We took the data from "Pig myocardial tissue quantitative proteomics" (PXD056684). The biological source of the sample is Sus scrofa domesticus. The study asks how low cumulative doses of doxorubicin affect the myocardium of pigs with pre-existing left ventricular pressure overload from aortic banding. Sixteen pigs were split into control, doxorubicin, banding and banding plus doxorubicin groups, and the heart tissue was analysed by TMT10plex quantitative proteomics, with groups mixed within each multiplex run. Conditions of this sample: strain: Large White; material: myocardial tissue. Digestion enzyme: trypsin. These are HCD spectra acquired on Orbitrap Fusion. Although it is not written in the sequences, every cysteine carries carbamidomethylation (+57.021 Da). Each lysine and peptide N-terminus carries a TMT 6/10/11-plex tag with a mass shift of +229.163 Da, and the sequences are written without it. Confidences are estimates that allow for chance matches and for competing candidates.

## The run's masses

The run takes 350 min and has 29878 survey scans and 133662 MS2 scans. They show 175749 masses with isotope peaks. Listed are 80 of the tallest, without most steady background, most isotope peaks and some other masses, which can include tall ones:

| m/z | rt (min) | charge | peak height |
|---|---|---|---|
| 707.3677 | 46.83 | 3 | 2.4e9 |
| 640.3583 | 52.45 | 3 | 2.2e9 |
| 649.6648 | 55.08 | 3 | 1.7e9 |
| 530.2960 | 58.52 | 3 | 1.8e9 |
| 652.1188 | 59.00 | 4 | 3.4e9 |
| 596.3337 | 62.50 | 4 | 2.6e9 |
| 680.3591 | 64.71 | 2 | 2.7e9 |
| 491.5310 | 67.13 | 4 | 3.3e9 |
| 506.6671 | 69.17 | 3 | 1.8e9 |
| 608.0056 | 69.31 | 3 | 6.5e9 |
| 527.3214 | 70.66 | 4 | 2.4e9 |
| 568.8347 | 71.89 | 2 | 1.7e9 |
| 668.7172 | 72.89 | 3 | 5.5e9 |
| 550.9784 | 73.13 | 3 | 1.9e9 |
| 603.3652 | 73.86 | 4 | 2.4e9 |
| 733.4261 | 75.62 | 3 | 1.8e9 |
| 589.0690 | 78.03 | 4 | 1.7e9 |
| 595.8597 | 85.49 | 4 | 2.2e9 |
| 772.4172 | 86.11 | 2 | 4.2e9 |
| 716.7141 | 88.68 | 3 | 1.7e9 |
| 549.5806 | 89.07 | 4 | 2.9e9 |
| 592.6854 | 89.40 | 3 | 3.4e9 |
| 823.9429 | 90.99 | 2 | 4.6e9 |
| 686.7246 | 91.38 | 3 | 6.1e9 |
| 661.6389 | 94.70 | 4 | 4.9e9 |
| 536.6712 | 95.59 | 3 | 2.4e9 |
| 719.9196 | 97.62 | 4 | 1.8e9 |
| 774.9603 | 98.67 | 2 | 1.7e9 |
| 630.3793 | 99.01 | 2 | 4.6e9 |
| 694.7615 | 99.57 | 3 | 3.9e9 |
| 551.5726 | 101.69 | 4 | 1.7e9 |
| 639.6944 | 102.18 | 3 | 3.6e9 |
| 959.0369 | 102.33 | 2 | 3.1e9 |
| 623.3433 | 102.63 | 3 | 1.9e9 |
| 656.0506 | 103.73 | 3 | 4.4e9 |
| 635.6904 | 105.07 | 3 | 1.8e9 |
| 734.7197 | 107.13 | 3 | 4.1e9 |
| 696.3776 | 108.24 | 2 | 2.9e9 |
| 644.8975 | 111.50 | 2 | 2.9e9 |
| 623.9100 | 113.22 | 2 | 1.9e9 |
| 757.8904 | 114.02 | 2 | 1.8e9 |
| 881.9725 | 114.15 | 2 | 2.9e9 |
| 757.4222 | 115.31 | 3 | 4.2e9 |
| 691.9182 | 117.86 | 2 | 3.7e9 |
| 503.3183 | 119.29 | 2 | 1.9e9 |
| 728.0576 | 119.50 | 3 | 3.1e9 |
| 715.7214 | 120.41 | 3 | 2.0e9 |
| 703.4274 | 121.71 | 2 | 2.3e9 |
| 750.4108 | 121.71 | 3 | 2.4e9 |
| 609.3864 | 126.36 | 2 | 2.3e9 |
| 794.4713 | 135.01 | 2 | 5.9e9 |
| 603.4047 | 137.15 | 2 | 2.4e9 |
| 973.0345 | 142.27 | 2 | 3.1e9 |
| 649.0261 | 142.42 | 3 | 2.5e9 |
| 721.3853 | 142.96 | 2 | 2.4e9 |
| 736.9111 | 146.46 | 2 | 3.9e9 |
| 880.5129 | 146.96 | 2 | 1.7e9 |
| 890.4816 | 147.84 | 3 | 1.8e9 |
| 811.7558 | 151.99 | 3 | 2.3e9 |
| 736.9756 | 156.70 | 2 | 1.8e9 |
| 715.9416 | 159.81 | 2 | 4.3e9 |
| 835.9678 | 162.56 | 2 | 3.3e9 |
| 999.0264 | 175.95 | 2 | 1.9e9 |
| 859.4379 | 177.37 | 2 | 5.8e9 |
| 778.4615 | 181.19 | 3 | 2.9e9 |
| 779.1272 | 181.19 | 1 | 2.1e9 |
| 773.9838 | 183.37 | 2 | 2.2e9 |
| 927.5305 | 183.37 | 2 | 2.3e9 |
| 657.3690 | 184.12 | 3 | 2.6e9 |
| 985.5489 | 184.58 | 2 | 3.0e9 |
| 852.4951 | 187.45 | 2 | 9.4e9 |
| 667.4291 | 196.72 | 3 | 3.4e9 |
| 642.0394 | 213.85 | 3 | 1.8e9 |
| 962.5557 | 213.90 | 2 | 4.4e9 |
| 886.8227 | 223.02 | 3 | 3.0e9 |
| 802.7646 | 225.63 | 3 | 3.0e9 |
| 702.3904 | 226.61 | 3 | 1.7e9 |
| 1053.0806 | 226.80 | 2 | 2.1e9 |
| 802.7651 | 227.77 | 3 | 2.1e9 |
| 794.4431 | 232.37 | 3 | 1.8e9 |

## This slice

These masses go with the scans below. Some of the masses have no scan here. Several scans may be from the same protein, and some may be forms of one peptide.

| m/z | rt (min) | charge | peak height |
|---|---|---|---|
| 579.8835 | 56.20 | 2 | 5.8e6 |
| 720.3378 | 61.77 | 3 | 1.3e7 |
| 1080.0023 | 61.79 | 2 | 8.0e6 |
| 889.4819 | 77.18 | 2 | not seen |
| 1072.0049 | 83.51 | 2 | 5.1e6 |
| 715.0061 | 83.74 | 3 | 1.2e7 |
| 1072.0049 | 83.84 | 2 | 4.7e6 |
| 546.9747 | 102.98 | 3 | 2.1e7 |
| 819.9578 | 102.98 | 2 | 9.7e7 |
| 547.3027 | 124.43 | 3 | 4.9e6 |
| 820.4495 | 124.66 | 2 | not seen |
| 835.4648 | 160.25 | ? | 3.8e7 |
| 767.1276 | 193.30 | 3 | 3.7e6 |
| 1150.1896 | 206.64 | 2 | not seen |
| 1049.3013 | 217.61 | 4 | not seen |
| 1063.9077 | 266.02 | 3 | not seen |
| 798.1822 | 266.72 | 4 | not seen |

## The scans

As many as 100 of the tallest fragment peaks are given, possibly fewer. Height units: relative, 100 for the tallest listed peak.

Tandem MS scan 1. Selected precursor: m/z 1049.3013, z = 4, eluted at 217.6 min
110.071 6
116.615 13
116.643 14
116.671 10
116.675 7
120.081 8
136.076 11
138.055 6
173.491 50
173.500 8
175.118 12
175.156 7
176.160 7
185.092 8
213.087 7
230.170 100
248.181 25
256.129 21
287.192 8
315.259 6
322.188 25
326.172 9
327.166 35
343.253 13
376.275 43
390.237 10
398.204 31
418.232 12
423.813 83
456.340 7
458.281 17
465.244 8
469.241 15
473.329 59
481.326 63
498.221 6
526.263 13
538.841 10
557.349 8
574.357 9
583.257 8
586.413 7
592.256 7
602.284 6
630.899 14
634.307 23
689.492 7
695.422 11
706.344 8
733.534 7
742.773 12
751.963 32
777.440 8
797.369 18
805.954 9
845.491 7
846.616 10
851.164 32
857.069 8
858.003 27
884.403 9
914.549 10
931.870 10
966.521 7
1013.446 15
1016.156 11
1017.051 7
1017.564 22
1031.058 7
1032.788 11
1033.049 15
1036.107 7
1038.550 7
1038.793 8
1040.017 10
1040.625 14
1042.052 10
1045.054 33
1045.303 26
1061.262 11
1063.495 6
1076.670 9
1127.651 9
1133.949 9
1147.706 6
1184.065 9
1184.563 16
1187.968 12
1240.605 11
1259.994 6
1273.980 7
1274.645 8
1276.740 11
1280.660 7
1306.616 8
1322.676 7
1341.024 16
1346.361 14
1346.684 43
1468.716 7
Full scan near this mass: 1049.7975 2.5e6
Sequences that fit:
- GMSEYSESTAEIEPVERLEIPDLELADDLKK (0.99)
Protein: Titin (A0A8D1CN76)
Assignments: 376.275 y1 +K | 733.534 y2 +K | 846.616 y3 +L | 423.813 y3^2+ | 481.326 y4^2+ +D | 1076.670 y5 +D | 538.841 y5^2+ | 1147.706 y6 +A | 574.357 y6^2+ | 630.899 y7^2+ +L | 695.422 y8^2+ +E | 751.963 y9^2+ +L | 858.003 y11^2+ +PD | 914.549 y12^2+ +I | 742.773 y15^3+ +RLE | 851.164 y18^3+ +PVE | 931.870 y20^3+ +IE | 1061.262 y24^3+ | 287.192 b1 +G | 418.232 b2 +M | 634.307 b4 +SE | 797.369 b5 +Y | 884.403 b6 +S | 1013.446 b7 +E | 1184.065 b19^2+ | 1240.605 b20^2+ +I | 390.237 a2 | 1045.054 precursor-17^4+ | 326.172 internal EPV | 136.076 immonium Y | 230.170 intact tag | 1045.303 precursor-17^4+ iso1 | 1184.563 b19^2+ iso1

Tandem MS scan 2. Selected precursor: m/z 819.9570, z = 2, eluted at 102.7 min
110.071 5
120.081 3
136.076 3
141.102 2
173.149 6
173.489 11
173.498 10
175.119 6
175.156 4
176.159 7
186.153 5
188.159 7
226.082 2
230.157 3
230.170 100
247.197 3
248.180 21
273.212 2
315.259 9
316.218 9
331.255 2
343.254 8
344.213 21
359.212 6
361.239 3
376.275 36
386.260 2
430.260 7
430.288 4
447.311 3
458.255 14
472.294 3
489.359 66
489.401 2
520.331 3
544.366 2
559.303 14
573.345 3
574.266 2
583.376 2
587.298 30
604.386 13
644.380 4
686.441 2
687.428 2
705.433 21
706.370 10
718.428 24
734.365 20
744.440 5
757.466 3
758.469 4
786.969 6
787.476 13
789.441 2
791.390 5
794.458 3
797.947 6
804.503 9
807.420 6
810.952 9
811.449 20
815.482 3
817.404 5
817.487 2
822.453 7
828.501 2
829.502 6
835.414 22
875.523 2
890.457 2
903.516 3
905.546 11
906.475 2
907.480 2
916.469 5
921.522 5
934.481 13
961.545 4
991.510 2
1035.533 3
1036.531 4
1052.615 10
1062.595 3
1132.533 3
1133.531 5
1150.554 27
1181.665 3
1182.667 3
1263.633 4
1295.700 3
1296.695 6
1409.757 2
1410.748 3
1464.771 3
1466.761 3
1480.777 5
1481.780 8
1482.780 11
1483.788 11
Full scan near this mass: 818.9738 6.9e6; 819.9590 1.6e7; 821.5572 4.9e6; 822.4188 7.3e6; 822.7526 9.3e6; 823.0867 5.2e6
Sequences that fit:
- NNEFTVTDLK (0.99)
Protein: Titin (A0A8D1CN76)
Assignments: 376.275 y1 +K | 489.359 y2 +L | 604.386 y3 +D | 705.433 y4 +T | 804.503 y5 +V | 905.546 y6 +T | 1052.615 y7 +F | 1181.665 y8 +E | 1295.700 y9 +N | 344.213 b1 +N | 458.255 b2 +N | 587.298 b3 +E | 734.365 b4 +F | 835.414 b5 +T | 934.481 b6 +V | 1035.533 b7 +T | 1150.554 b8 +D | 1263.633 b9 +L | 687.428 y4-18 | 787.476 y5-17 | 817.404 b5-18 | 916.469 b6-18 | 1133.531 b8-17 | 316.218 a1 | 430.260 a2 | 559.303 a3 | 706.370 a4 | 807.420 a5 | 810.952 precursor-18^2+ | 811.449 precursor-17^2+ | 120.081 immonium F | 230.170 intact tag | 1036.531 b7 iso1 | 1182.667 y8 iso1
Probable second peptide in the scan: ISFTGSVPTGSK [z=2] - 430.288 b2 | 520.331 y3 | 718.428 y5 | 822.453 b6 | 921.522 b7 | 961.545 y8 | 1062.595 y9 | 1296.695 y11

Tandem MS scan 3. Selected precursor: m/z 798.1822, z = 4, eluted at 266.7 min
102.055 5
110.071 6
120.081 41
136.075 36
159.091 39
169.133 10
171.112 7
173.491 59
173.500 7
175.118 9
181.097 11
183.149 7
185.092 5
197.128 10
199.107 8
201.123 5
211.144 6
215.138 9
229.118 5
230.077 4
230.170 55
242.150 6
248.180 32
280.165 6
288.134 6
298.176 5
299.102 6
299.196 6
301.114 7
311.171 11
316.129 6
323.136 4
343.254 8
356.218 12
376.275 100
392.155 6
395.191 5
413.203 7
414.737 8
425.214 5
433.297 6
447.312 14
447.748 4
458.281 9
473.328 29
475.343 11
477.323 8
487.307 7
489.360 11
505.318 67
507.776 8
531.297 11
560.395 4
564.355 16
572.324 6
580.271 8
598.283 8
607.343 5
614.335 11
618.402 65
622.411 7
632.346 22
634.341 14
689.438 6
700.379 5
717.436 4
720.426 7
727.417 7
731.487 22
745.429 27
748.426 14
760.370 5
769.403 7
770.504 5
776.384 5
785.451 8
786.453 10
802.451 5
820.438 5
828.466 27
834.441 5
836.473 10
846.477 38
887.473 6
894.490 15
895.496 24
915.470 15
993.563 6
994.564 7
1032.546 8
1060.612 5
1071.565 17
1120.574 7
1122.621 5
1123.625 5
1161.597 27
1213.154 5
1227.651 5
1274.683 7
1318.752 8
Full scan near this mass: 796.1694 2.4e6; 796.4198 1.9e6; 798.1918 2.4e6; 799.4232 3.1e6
Sequences that fit:
- DSVTITWEIPTVDGGAPVNNYIIEK (0.99)
Protein: Titin (A0A8D1CN76)
Assignments: 376.275 y1 +K | 505.318 y2 +E | 618.402 y3 +I | 731.487 y4 +I | 1318.752 y9 | 531.297 b3 +DSV | 632.346 b4 +T | 745.429 b5 +I | 846.477 b6 +T | 1032.546 b7 +W | 1161.597 b8 +E | 1274.683 b9 +I | 487.307 y2-18 | 614.335 b4-18 | 727.417 b5-18 | 828.466 b6-18 | 717.436 a5 | 230.077 internal DGG | 280.165 internal PTV-18 | 298.176 internal PTV | 301.114 internal DGGA | 311.171 internal PVN | 356.218 internal IIE | 392.155 internal NNY | 413.203 internal PTVD | 425.214 internal PVNN | 102.055 immonium E | 136.075 immonium Y | 159.091 immonium W | 230.170 intact tag

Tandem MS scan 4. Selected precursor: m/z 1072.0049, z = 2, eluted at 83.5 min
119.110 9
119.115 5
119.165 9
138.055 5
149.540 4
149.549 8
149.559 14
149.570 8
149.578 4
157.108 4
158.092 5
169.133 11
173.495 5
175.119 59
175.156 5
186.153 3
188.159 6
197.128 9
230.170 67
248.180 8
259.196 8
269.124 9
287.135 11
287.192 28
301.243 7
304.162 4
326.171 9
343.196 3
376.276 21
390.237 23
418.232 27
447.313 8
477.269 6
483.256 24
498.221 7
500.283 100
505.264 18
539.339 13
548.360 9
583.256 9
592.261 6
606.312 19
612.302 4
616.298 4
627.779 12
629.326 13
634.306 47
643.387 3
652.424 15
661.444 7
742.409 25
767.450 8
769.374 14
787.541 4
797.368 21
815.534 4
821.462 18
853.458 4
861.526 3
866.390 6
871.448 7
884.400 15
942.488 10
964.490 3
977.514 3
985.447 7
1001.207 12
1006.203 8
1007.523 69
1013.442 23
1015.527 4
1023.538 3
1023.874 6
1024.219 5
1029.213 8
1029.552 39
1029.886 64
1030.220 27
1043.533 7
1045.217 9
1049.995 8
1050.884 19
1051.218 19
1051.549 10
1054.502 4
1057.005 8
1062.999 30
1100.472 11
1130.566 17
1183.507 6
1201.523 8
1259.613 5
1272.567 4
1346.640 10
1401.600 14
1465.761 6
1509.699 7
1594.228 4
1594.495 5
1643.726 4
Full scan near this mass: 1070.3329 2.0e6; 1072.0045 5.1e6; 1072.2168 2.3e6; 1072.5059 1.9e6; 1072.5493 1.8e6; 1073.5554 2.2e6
Compared with scan 1, the neutral mass is about 2051.18 Da lighter. Recurring here: scan 1's b1, b2, b4, b5, b6 and b7.
Sequences that fit:
- GMSEYSESTAEIEPVER (0.99)
Protein: Titin (A0A8D1CN76)
Assignments: 175.119 y1 +R | 304.162 y2 +E | 500.283 y4 +PV | 629.326 y5 +E | 742.409 y6 +I | 871.448 y7 +E | 942.488 y8 +A | 1043.533 y9 +T | 1130.566 y10 +S | 1259.613 y11 +E | 1346.640 y12 +S | 1509.699 y13 +Y | 287.192 b1 +G | 418.232 b2 +M | 505.264 b3 +S | 634.306 b4 +E | 797.368 b5 +Y | 884.400 b6 +S | 1013.442 b7 +E | 1100.472 b8 +S | 1201.523 b9 +T | 1272.567 b10 +A | 1401.600 b11 +E | 1643.726 b13 +IE | 157.108 y1-18 | 158.092 y1-17 | 287.135 y2-17 | 483.256 y4-17 | 612.302 y5-17 | 616.298 b4-18 | 866.390 b6-18 | 1183.507 b9-18 | 259.196 a1 | 390.237 a2 | 477.269 a3 | 606.312 a4 | 769.374 a5 | 985.447 a7 | 1062.999 precursor-18^2+ | 169.133 internal PV-28 | 197.128 internal PV | 326.171 internal EPV | 230.170 intact tag
Probable second peptide in the scan: VKEM(+15.99)TERLEDEEEM(+15.99)NAELTAK [z=3] - 376.276 y1 | 447.313 y2 | 548.360 y3 | 661.444 y4 | 815.534 b3 | 861.526 y6

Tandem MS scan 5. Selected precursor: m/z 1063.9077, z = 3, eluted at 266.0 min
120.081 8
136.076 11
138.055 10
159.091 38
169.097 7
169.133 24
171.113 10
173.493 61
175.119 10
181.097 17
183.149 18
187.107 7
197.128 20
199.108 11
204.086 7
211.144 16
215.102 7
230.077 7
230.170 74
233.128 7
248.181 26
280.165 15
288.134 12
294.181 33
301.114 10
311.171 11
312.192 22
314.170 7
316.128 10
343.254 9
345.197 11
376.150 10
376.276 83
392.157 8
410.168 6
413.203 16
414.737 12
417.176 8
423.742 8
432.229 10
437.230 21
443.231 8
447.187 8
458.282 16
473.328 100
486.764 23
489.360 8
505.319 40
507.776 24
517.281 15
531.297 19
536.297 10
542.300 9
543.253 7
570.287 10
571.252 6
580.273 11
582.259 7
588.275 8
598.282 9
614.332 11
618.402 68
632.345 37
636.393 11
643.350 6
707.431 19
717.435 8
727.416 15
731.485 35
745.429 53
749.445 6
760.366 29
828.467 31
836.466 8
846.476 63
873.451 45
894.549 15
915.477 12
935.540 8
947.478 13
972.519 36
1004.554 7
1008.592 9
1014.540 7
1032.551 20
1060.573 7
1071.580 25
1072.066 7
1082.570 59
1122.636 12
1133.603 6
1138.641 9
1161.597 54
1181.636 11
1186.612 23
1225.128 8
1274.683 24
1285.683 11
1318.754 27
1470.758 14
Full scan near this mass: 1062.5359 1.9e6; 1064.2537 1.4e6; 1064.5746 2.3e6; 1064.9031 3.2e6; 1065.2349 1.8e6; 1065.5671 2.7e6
Same neutral mass as scan 3, at another charge. Recurring here: scan 3's b7, b8, b9, y1, y2, y3, y4 and y9.
Sequences that fit:
- DSVTITWEIPTVDGGAPVNNYIIEK (0.99)
Protein: Titin (A0A8D1CN76)
Assignments: 376.276 y1 +K | 505.319 y2 +E | 618.402 y3 +I | 731.485 y4 +I | 894.549 y5 +Y | 1008.592 y6 +N | 1122.636 y7 +N | 1318.754 y9 +PV | 345.197 b1 +D | 432.229 b2 +S | 531.297 b3 +V | 632.345 b4 +T | 745.429 b5 +I | 846.476 b6 +T | 1032.551 b7 +W | 1161.597 b8 +E | 1274.683 b9 +I | 614.332 b4-18 | 727.416 b5-18 | 828.467 b6-18 | 1014.540 b7-18 | 717.435 a5 | 1004.554 a7 | 1133.603 a8 | 230.077 internal DGG | 294.181 internal IPT-18 | 301.114 internal DGGA | 311.171 internal PVN | 312.192 internal IPT | 392.157 internal NNY | 413.203 internal PTVD | 417.176 internal TWE | 588.275 internal PVNNY | 136.076 immonium Y | 159.091 immonium W | 230.170 intact tag
Probable second peptide in the scan: TADQDLVVDVGQPLTMVVPYDAYPK [z=3] - 473.328 y2 | 517.281 b3 | 636.393 y3 | 707.431 y4 | 760.366 b5 | 873.451 b6 | 972.519 b7 | 1071.580 b8 | 1082.570 y7 | 1181.636 y8 | 1186.612 b9 | 1285.683 b10 | 1470.758 b12

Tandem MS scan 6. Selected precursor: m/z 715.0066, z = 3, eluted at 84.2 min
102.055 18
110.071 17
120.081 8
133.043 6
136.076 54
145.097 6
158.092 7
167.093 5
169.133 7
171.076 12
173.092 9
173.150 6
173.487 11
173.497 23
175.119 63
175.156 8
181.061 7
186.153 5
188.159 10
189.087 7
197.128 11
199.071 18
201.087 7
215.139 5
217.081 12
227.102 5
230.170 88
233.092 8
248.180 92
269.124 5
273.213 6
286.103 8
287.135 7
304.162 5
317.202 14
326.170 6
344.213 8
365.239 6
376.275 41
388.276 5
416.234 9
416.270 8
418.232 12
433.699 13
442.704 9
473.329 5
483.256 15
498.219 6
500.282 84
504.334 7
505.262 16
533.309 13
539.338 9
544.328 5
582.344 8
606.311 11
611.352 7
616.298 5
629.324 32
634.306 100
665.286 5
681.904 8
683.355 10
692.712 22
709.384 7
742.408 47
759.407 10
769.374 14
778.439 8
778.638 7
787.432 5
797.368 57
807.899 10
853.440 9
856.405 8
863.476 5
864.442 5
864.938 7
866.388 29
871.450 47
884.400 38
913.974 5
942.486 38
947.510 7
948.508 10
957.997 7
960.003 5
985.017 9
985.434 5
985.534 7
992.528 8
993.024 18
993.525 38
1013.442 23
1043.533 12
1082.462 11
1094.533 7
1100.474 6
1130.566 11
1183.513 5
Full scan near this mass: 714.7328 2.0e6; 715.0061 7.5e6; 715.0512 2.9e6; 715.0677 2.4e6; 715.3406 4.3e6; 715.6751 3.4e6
Same neutral mass as scan 4, in a different charge state. Recurring here: that scan's y2, y4, y5, y6, y7, y8, y9 and y10.
Sequences that fit:
- GMSEYSESTAEIEPVER (0.99)
Protein: Titin (A0A8D1CN76)
Assignments: 175.119 y1 +R | 304.162 y2 +E | 500.282 y4 +PV | 629.324 y5 +E | 742.408 y6 +I | 871.450 y7 +E | 942.486 y8 +A | 1043.533 y9 +T | 1130.566 y10 +S | 418.232 b2 +GM | 505.262 b3 +S | 634.306 b4 +E | 797.368 b5 +Y | 884.400 b6 +S | 1013.442 b7 +E | 1100.474 b8 +S | 158.092 y1-17 | 287.135 y2-17 | 483.256 y4-17 | 853.440 y7-18 | 616.298 b4-18 | 866.388 b6-18 | 1082.462 b8-18 | 1183.513 b9-18 | 606.311 a4 | 769.374 a5 | 856.405 a6 | 145.097 internal TA-28 | 169.133 internal PV-28 | 171.076 internal ST-18 | 173.092 internal TA | 189.087 internal ST | 197.128 internal PV | 199.071 internal SE-18 | 201.087 internal AE | 217.081 internal SE | 227.102 internal EP | 326.170 internal EPV | 102.055 immonium E | 136.076 immonium Y | 230.170 intact tag

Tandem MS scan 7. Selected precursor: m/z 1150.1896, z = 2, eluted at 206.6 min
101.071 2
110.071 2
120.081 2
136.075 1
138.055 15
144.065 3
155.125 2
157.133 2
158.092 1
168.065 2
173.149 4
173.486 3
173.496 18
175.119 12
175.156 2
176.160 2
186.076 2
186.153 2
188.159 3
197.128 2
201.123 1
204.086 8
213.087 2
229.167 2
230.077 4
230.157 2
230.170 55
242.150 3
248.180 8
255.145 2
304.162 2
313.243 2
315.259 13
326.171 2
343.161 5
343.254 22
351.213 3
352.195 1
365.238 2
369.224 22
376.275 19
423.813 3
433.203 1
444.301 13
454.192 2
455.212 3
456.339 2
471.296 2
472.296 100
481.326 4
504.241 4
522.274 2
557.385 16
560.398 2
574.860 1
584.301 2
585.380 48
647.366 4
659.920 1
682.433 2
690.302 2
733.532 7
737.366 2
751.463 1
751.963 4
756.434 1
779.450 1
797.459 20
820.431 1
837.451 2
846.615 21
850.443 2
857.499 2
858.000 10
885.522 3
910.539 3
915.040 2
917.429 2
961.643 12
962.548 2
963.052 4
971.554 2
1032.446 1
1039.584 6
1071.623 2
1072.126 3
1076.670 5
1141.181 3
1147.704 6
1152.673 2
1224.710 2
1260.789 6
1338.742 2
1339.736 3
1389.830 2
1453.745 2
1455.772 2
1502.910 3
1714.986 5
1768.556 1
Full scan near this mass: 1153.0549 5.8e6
Relative to scan 1, the neutral mass is about 1894.81 Da lighter. Shared peaks include scan 1's y1, y2, y3, y5, y6, y9^2+ and y11^2+.
Sequences that fit:
- LEIPDLELADDLKK (0.99)
Protein: Titin (A0A8D1CN76)
Assignments: 376.275 y1 +K | 733.532 y2 +K | 846.615 y3 +L | 961.643 y4 +D | 1076.670 y5 +D | 1147.704 y6 +A | 1260.789 y7 +L | 1389.830 y8 +E | 1502.910 y9 +L | 751.963 y9^2+ | 1714.986 y11 +PD | 858.000 y11^2+ | 343.254 b1 +L | 472.296 b2 +E | 585.380 b3 +I | 682.433 b4 +P | 797.459 b5 +D | 910.539 b6 +L | 1039.584 b7 +E | 1152.673 b8 +L | 1338.742 b10 +AD | 962.548 b13^2+ +DLK | 779.450 b5-18 | 315.259 a1 | 444.301 a2 | 557.385 a3 | 1141.181 precursor-18^2+ | 213.087 internal PD | 326.171 internal IPD | 455.212 internal EIPD | 230.170 intact tag | 963.052 b13^2+ iso1 | 1339.736 b10 iso1

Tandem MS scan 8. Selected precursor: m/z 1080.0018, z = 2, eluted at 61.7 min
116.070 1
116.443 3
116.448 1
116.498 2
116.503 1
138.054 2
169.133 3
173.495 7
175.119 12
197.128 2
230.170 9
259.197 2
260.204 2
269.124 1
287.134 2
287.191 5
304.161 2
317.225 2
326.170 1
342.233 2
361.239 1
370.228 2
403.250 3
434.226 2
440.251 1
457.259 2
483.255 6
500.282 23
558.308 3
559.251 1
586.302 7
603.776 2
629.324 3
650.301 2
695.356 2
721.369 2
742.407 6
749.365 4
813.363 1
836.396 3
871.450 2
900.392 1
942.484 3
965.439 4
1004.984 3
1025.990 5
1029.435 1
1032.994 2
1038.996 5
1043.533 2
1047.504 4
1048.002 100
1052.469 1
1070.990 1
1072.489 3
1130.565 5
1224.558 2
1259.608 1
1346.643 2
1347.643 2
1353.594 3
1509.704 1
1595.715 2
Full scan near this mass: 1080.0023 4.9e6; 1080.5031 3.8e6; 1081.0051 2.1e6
Relative to scan 6, the neutral mass is about 15.99 Da heavier. Shared peaks include that scan's y2, y4, y5, y6, y7, y8, y9 and y10. Moved by the same mass: scan 6's b2 to 434.226, b4 to 650.301, b5 to 813.363, b6 to 900.392, b7 to 1029.435.
Sequences that fit:
- GM(+15.99)SEYSESTAEIEPVER (0.99)
Protein: Titin (A0A8D1CN76)
Assignments: 175.119 y1 +R | 304.161 y2 +E | 500.282 y4 +PV | 629.324 y5 +E | 742.407 y6 +I | 871.450 y7 +E | 942.484 y8 +A | 1043.533 y9 +T | 1130.565 y10 +S | 1259.608 y11 +E | 1346.643 y12 +S | 1509.704 y13 +Y | 287.191 b1 +G | 434.226 b2 +M(+15.99) | 650.301 b4 +SE | 813.363 b5 +Y | 900.392 b6 +S | 1029.435 b7 +E | 287.134 y2-17 | 483.255 y4-17 | 370.228 b2-64 | 457.259 b3-64 | 586.302 b4-64 | 749.365 b5-64 | 836.396 b6-64 | 965.439 b7-64 | 1052.469 b8-64 | 1224.558 b10-64 | 1353.594 b11-64 | 1595.715 b13-64 | 259.197 a1 | 1048.002 precursor-64^2+ | 1070.990 precursor-18^2+ | 326.170 internal EPV | 230.170 intact tag | 1347.643 y12 iso1

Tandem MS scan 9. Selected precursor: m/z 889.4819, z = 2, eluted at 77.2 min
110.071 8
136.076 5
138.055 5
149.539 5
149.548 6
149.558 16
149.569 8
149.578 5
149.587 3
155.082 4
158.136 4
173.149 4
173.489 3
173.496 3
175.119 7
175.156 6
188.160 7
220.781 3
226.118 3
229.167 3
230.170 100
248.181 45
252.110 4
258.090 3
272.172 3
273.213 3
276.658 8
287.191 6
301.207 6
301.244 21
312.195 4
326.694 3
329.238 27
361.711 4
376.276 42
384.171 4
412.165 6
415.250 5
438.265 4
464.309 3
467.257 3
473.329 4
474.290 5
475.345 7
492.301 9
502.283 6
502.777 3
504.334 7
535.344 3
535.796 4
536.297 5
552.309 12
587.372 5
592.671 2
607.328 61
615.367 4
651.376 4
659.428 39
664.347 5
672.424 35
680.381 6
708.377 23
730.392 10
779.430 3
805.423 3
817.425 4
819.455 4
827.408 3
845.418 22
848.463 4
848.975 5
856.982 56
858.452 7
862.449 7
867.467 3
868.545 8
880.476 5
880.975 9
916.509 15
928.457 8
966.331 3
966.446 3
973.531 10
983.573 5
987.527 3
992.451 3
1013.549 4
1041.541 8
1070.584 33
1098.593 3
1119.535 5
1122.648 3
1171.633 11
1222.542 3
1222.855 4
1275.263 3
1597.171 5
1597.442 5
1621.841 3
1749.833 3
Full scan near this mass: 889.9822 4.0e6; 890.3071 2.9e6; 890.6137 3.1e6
Sequences that fit:
- VYDTPGPCPSVK (0.99)
Protein: Titin (A0A8D1CN76)
Assignments: 376.276 y1 +K | 475.345 y2 +V | 659.428 y4 +PS | 819.455 y5 +C | 916.509 y6 +P | 973.531 y7 +G | 1070.584 y8 +P | 535.796 y8^2+ | 1171.633 y9 +T | 329.238 b1 +V | 492.301 b2 +Y | 607.328 b3 +D | 708.377 b4 +T | 805.423 b5 +P | 862.449 b6 +G | 1119.535 b8 +PC | 474.290 b2-18 | 301.244 a1 | 464.309 a2 | 680.381 a4 | 880.476 precursor-18^2+ | 880.975 precursor-17^2+ | 412.165 internal PGPC | 136.076 immonium Y | 230.170 intact tag

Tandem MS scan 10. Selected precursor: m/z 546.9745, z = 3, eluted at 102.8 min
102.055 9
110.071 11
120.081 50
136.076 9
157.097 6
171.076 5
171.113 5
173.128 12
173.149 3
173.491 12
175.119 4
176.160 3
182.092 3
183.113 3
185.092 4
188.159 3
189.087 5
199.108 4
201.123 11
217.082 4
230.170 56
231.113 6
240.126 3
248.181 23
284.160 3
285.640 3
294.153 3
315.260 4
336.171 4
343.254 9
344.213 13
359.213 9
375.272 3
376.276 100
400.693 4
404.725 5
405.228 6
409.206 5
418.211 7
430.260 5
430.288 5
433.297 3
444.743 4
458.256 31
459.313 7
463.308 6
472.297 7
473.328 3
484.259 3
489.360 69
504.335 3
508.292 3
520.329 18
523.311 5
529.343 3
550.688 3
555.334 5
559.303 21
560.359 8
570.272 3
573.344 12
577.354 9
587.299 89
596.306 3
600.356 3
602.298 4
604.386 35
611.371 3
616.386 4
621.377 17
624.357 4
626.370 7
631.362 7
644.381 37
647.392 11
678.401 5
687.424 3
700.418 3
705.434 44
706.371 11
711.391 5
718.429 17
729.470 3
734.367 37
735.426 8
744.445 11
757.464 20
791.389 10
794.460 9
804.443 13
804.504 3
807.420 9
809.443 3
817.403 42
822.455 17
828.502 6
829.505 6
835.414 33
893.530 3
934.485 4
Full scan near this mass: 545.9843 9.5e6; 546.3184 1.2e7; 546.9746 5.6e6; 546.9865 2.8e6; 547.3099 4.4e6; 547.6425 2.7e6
The same neutral mass as scan 2, at another charge and at about the same time. The peaks in common include that scan's b4, b5, b6, y1, y2, y3, y4 and y5.
Sequences that fit:
- NNEFTVTDLK (0.99)
Protein: Titin (A0A8D1CN76)
Assignments: 376.276 y1 +K | 489.360 y2 +L | 604.386 y3 +D | 705.434 y4 +T | 804.504 y5 +V | 344.213 b1 +N | 458.256 b2 +N | 587.299 b3 +E | 734.367 b4 +F | 835.414 b5 +T | 934.485 b6 +V | 687.424 y4-18 | 570.272 b3-17 | 817.403 b5-18 | 430.260 a2 | 559.303 a3 | 706.371 a4 | 807.420 a5 | 173.128 internal TV-28 | 183.113 internal TV-18 | 189.087 internal TD-28 | 201.123 internal TV | 217.082 internal TD | 102.055 immonium E | 120.081 immonium F | 230.170 intact tag
Probable second peptide in the scan: EITALAPSTM(+15.99)K [z=3] - 472.297 b2 | 523.311 y2 | 573.344 b3 | 624.357 y3 | 644.381 b4 | 711.391 y4 | 757.464 b5 | 828.502 b6

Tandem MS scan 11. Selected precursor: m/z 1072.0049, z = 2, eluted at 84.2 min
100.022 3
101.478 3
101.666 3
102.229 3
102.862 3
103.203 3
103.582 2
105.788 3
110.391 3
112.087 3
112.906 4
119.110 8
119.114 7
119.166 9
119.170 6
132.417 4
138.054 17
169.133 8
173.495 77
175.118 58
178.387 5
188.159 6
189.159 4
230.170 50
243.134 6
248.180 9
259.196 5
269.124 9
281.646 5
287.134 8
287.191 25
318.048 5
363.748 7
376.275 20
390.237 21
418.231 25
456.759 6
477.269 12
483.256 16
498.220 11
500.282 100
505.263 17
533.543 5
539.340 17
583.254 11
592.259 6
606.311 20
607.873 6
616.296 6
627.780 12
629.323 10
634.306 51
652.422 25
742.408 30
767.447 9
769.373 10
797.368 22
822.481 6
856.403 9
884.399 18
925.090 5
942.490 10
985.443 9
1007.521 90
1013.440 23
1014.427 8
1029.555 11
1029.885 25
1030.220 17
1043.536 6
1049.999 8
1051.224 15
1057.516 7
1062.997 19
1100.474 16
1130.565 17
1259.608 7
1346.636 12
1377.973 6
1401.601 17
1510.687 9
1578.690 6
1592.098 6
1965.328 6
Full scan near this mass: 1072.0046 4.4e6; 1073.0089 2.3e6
The same precursor as scan 4. Shared peaks include that scan's y4, y5, y6, y8, y9, y10, y11 and y12.
Sequences that fit:
- GMSEYSESTAEIEPVER (0.99)
Protein: Titin (A0A8D1CN76)
Assignments: 175.118 y1 +R | 500.282 y4 +PVE | 629.323 y5 +E | 742.408 y6 +I | 942.490 y8 +AE | 1043.536 y9 +T | 1130.565 y10 +S | 1259.608 y11 +E | 1346.636 y12 +S | 287.191 b1 +G | 418.231 b2 +M | 505.263 b3 +S | 634.306 b4 +E | 797.368 b5 +Y | 884.399 b6 +S | 1013.440 b7 +E | 1100.474 b8 +S | 1401.601 b11 +TAE | 287.134 y2-17 | 483.256 y4-17 | 616.296 b4-18 | 259.196 a1 | 390.237 a2 | 477.269 a3 | 606.311 a4 | 769.373 a5 | 856.403 a6 | 985.443 a7 | 1062.997 precursor-18^2+ | 243.134 internal EI | 112.087 immonium R-17 | 230.170 intact tag

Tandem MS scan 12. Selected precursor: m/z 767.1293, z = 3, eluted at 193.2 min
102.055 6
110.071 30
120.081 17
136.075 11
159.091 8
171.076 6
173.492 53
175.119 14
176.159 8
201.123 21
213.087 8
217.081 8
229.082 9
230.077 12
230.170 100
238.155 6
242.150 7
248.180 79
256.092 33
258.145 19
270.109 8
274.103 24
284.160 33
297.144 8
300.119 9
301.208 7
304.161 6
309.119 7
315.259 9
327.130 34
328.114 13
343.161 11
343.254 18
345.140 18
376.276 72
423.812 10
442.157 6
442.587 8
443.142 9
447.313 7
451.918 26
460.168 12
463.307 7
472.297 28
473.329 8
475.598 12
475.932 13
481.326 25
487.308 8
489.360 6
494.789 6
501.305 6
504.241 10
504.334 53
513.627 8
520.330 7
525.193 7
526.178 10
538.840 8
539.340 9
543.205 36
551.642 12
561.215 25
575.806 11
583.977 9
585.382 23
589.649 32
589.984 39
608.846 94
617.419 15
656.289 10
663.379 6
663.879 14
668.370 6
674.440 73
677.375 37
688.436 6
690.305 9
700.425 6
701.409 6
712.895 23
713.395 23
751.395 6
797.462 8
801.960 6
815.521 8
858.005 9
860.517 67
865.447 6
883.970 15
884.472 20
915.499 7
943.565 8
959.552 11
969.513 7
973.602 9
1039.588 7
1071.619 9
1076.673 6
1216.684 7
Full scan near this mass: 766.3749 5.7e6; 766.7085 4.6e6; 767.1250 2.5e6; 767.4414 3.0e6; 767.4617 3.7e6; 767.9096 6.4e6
Same neutral mass as scan 7, at another charge, but 13 min earlier. The peaks in common include that scan's b1, b2, b3, b5, b7, y1, y5 and y11^2+.
Sequences that fit:
- LEIPDLELADDLKK (0.90)
Protein: Titin (A0A8D1CN76)
Assignments: 376.276 y1 +K | 423.812 y3^2+ +LK | 481.326 y4^2+ +D | 1076.673 y5 +D | 538.840 y5^2+ | 858.005 y11^2+ | 343.254 b1 +L | 472.297 b2 +E | 585.382 b3 +I | 797.462 b5 +PD | 1039.588 b7 +LE | 315.259 a1 | 102.055 immonium E | 230.170 intact tag | 539.340 y5^2+ iso1

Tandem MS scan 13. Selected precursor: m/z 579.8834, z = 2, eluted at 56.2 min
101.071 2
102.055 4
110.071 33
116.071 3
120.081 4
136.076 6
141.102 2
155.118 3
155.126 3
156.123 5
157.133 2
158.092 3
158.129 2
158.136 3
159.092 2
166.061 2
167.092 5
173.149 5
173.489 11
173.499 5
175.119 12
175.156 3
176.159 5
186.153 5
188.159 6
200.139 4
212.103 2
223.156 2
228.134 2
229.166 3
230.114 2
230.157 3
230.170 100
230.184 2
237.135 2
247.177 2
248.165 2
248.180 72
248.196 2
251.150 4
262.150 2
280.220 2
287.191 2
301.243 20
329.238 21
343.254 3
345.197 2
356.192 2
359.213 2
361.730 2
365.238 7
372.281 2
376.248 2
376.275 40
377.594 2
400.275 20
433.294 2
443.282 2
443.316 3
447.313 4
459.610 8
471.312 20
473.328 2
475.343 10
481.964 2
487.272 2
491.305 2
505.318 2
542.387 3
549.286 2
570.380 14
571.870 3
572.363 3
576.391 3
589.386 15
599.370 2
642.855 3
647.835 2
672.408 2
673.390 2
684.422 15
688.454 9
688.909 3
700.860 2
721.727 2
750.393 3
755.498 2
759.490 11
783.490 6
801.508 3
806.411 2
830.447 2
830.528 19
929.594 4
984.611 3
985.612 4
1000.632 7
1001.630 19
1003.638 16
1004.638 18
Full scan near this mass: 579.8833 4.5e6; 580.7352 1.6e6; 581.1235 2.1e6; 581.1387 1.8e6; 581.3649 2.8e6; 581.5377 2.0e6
Sequences that fit:
- VAAVNVK (0.99)
Protein: Titin (A0A8D1CN76)
Assignments: 376.275 y1 +K | 475.343 y2 +V | 589.386 y3 +N | 688.454 y4 +V | 759.490 y5 +A | 830.528 y6 +A | 329.238 b1 +V | 400.275 b2 +A | 471.312 b3 +A | 570.380 b4 +V | 684.422 b5 +N | 783.490 b6 +V | 572.363 y3-17 | 301.243 a1 | 372.281 a2 | 443.316 a3 | 542.387 a4 | 755.498 a6 | 356.192 internal AAVN | 230.170 intact tag

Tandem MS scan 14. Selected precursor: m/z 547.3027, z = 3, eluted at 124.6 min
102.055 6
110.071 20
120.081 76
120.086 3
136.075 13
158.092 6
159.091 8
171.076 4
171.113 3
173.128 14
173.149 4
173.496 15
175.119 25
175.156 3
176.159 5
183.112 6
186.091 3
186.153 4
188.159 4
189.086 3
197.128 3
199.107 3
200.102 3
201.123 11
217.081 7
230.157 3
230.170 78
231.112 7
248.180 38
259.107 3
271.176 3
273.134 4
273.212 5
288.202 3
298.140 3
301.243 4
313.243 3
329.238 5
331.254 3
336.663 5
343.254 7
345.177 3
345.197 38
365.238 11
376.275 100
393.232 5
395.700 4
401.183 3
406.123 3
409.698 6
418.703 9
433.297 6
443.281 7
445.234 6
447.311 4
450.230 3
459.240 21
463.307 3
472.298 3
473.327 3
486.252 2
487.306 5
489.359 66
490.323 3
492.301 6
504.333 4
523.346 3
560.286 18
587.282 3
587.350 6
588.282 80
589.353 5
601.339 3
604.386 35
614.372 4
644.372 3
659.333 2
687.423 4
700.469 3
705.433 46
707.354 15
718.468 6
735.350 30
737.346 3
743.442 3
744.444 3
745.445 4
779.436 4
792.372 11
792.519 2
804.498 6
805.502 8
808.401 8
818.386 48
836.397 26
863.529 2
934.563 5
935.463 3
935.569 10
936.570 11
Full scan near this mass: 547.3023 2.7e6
Against scan 10, this peptide measures about 0.98 Da heavier. The peaks in common include scan 10's y1, y2, y3, y4 and y5. Shifted by that mass: that scan's b1 to 345.197, b2 to 459.240, b3 to 588.282, b4 to 735.350, b5 to 836.397.
Sequences that fit:
- N(+0.98)NEFTVTDLK (0.98)
Protein: Titin (A0A8D1CN76)
Assignments: 376.275 y1 +K | 489.359 y2 +L | 604.386 y3 +D | 705.433 y4 +T | 804.498 y5 +V | 345.197 b1 +N(+0.98) | 459.240 b2 +N | 588.282 b3 +E | 735.350 b4 +F | 836.397 b5 +T | 935.463 b6 +V | 687.423 y4-18 | 818.386 b5-18 | 560.286 a3 | 707.354 a4 | 808.401 a5 | 173.128 internal TV-28 | 183.112 internal TV-18 | 189.086 internal TD-28 | 201.123 internal TV | 217.081 internal TD | 102.055 immonium E | 120.081 immonium F | 230.170 intact tag

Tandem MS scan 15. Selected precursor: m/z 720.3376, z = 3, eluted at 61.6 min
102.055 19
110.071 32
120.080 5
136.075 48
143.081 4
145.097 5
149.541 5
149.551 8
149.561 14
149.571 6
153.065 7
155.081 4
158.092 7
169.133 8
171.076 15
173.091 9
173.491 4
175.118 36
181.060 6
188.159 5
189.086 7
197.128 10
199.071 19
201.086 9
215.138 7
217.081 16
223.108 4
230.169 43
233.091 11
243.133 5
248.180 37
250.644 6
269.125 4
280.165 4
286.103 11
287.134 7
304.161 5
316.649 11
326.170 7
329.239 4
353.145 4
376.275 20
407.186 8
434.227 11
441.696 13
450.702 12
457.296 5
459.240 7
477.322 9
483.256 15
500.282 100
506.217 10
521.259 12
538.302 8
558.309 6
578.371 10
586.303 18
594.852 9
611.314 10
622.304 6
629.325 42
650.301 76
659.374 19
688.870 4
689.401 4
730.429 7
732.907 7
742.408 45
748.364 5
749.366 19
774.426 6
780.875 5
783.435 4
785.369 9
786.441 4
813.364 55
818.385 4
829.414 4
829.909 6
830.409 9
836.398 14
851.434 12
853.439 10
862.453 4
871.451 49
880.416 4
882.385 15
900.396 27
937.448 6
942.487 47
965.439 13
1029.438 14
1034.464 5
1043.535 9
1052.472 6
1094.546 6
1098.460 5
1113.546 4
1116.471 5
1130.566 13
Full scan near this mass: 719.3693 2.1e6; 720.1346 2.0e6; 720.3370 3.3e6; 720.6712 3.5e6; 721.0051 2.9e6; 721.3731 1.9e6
Same neutral mass as scan 8, in a different charge state and at about the same time. The peaks in common include scan 8's y2, y4, y5, y6, y7, y8, y9 and y10.
Sequences that fit:
- GM(+15.99)SEYSESTAEIEPVER (0.99)
Protein: Titin (A0A8D1CN76)
Assignments: 175.118 y1 +R | 304.161 y2 +E | 500.282 y4 +PV | 250.644 y4^2+ | 629.325 y5 +E | 742.408 y6 +I | 871.451 y7 +E | 942.487 y8 +A | 1043.535 y9 +T | 1130.566 y10 +S | 434.227 b2 +GM(+15.99) | 521.259 b3 +S | 650.301 b4 +E | 813.364 b5 +Y | 900.396 b6 +S | 1029.438 b7 +E | 1116.471 b8 +S | 158.092 y1-17 | 287.134 y2-17 | 483.256 y4-17 | 611.314 y5-18 | 853.439 y7-18 | 1113.546 y10-17 | 586.303 b4-64 | 749.366 b5-64 | 836.398 b6-64 | 882.385 b6-18 | 965.439 b7-64 | 1052.472 b8-64 | 1098.460 b8-18 | 622.304 a4 | 785.369 a5 | 145.097 internal TA-28 | 155.081 internal TA-18 | 169.133 internal PV-28 | 171.076 internal ST-18 | 173.091 internal TA | 189.086 internal ST | 197.128 internal PV | 199.071 internal SE-18 | 201.086 internal AE | 215.138 internal EI-28 | 217.081 internal SE | 243.133 internal EI | 326.170 internal EPV | 102.055 immonium E | 136.075 immonium Y | 230.169 intact tag

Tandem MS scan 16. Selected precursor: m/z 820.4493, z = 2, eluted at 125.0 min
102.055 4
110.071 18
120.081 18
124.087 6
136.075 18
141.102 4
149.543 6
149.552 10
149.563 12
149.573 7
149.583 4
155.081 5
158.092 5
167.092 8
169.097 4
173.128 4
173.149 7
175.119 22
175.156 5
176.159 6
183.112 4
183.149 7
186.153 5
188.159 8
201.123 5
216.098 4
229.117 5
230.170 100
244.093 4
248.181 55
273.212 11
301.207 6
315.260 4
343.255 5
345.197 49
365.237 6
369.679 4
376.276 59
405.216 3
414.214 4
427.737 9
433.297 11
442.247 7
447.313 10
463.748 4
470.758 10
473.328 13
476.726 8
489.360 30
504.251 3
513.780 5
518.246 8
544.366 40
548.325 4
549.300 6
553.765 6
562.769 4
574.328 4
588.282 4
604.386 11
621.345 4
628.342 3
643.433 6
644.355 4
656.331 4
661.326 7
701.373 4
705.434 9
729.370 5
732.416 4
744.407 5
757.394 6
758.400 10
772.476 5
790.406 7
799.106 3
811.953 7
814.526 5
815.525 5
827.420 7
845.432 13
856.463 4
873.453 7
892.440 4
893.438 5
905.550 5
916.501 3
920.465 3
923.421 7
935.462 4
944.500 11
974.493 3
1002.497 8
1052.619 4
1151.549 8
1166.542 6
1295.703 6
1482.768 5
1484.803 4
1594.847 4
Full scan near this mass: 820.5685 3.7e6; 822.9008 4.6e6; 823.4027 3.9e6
The same neutral mass as scan 14, in a different charge state and at about the same time. The peaks in common include that scan's b1, b3, b6, y1, y2, y3 and y4.
Sequences that fit:
- N(+0.98)NEFTVTDLK (0.99)
Protein: Titin (A0A8D1CN76)
Assignments: 376.276 y1 +K | 489.360 y2 +L | 604.386 y3 +D | 705.434 y4 +T | 905.550 y6 +TV | 1052.619 y7 +F | 1295.703 y9 +NE | 345.197 b1 +N(+0.98) | 588.282 b3 +NE | 935.462 b6 +FTV | 1151.549 b8 +TD | 102.055 immonium E | 120.081 immonium F | 230.170 intact tag

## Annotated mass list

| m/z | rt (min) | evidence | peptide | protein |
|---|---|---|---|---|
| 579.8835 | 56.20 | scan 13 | VAAVNVK | Titin (A0A8D1CN76) |
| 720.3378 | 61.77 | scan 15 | GM(+15.99)SEYSESTAEIEPVER | Titin (A0A8D1CN76) |
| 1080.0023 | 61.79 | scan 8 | GM(+15.99)SEYSESTAEIEPVER | Titin (A0A8D1CN76) |
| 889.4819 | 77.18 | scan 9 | VYDTPGPCPSVK | Titin (A0A8D1CN76) |
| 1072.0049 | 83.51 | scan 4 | GMSEYSESTAEIEPVER | Titin (A0A8D1CN76) |
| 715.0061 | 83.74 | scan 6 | GMSEYSESTAEIEPVER | Titin (A0A8D1CN76) |
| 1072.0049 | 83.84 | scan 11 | GMSEYSESTAEIEPVER | Titin (A0A8D1CN76) |
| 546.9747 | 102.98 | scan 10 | NNEFTVTDLK | Titin (A0A8D1CN76) |
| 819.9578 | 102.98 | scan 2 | NNEFTVTDLK | Titin (A0A8D1CN76) |
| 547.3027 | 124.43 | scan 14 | N(+0.98)NEFTVTDLK | Titin (A0A8D1CN76) |
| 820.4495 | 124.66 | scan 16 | N(+0.98)NEFTVTDLK | Titin (A0A8D1CN76) |
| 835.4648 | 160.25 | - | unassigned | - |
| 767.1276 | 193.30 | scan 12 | LEIPDLELADDLKK | Titin (A0A8D1CN76) |
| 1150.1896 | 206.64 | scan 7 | LEIPDLELADDLKK | Titin (A0A8D1CN76) |
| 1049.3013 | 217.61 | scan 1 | GMSEYSESTAEIEPVERLEIPDLELADDLKK | Titin (A0A8D1CN76) |
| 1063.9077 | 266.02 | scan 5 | DSVTITWEIPTVDGGAPVNNYIIEK | Titin (A0A8D1CN76) |
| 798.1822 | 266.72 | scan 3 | DSVTITWEIPTVDGGAPVNNYIIEK | Titin (A0A8D1CN76) |

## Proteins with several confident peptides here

- Scans 1, 2, 3, 4, 5, 6, 7, 8, 9, 10, 11, 12, 13, 14, 15 and 16: 7 peptides of Titin (A0A8D1CN76). These scans cover residues 22996-23005, 23014-23051, 23131-23142 and 23149-23173 of its 27023 residues.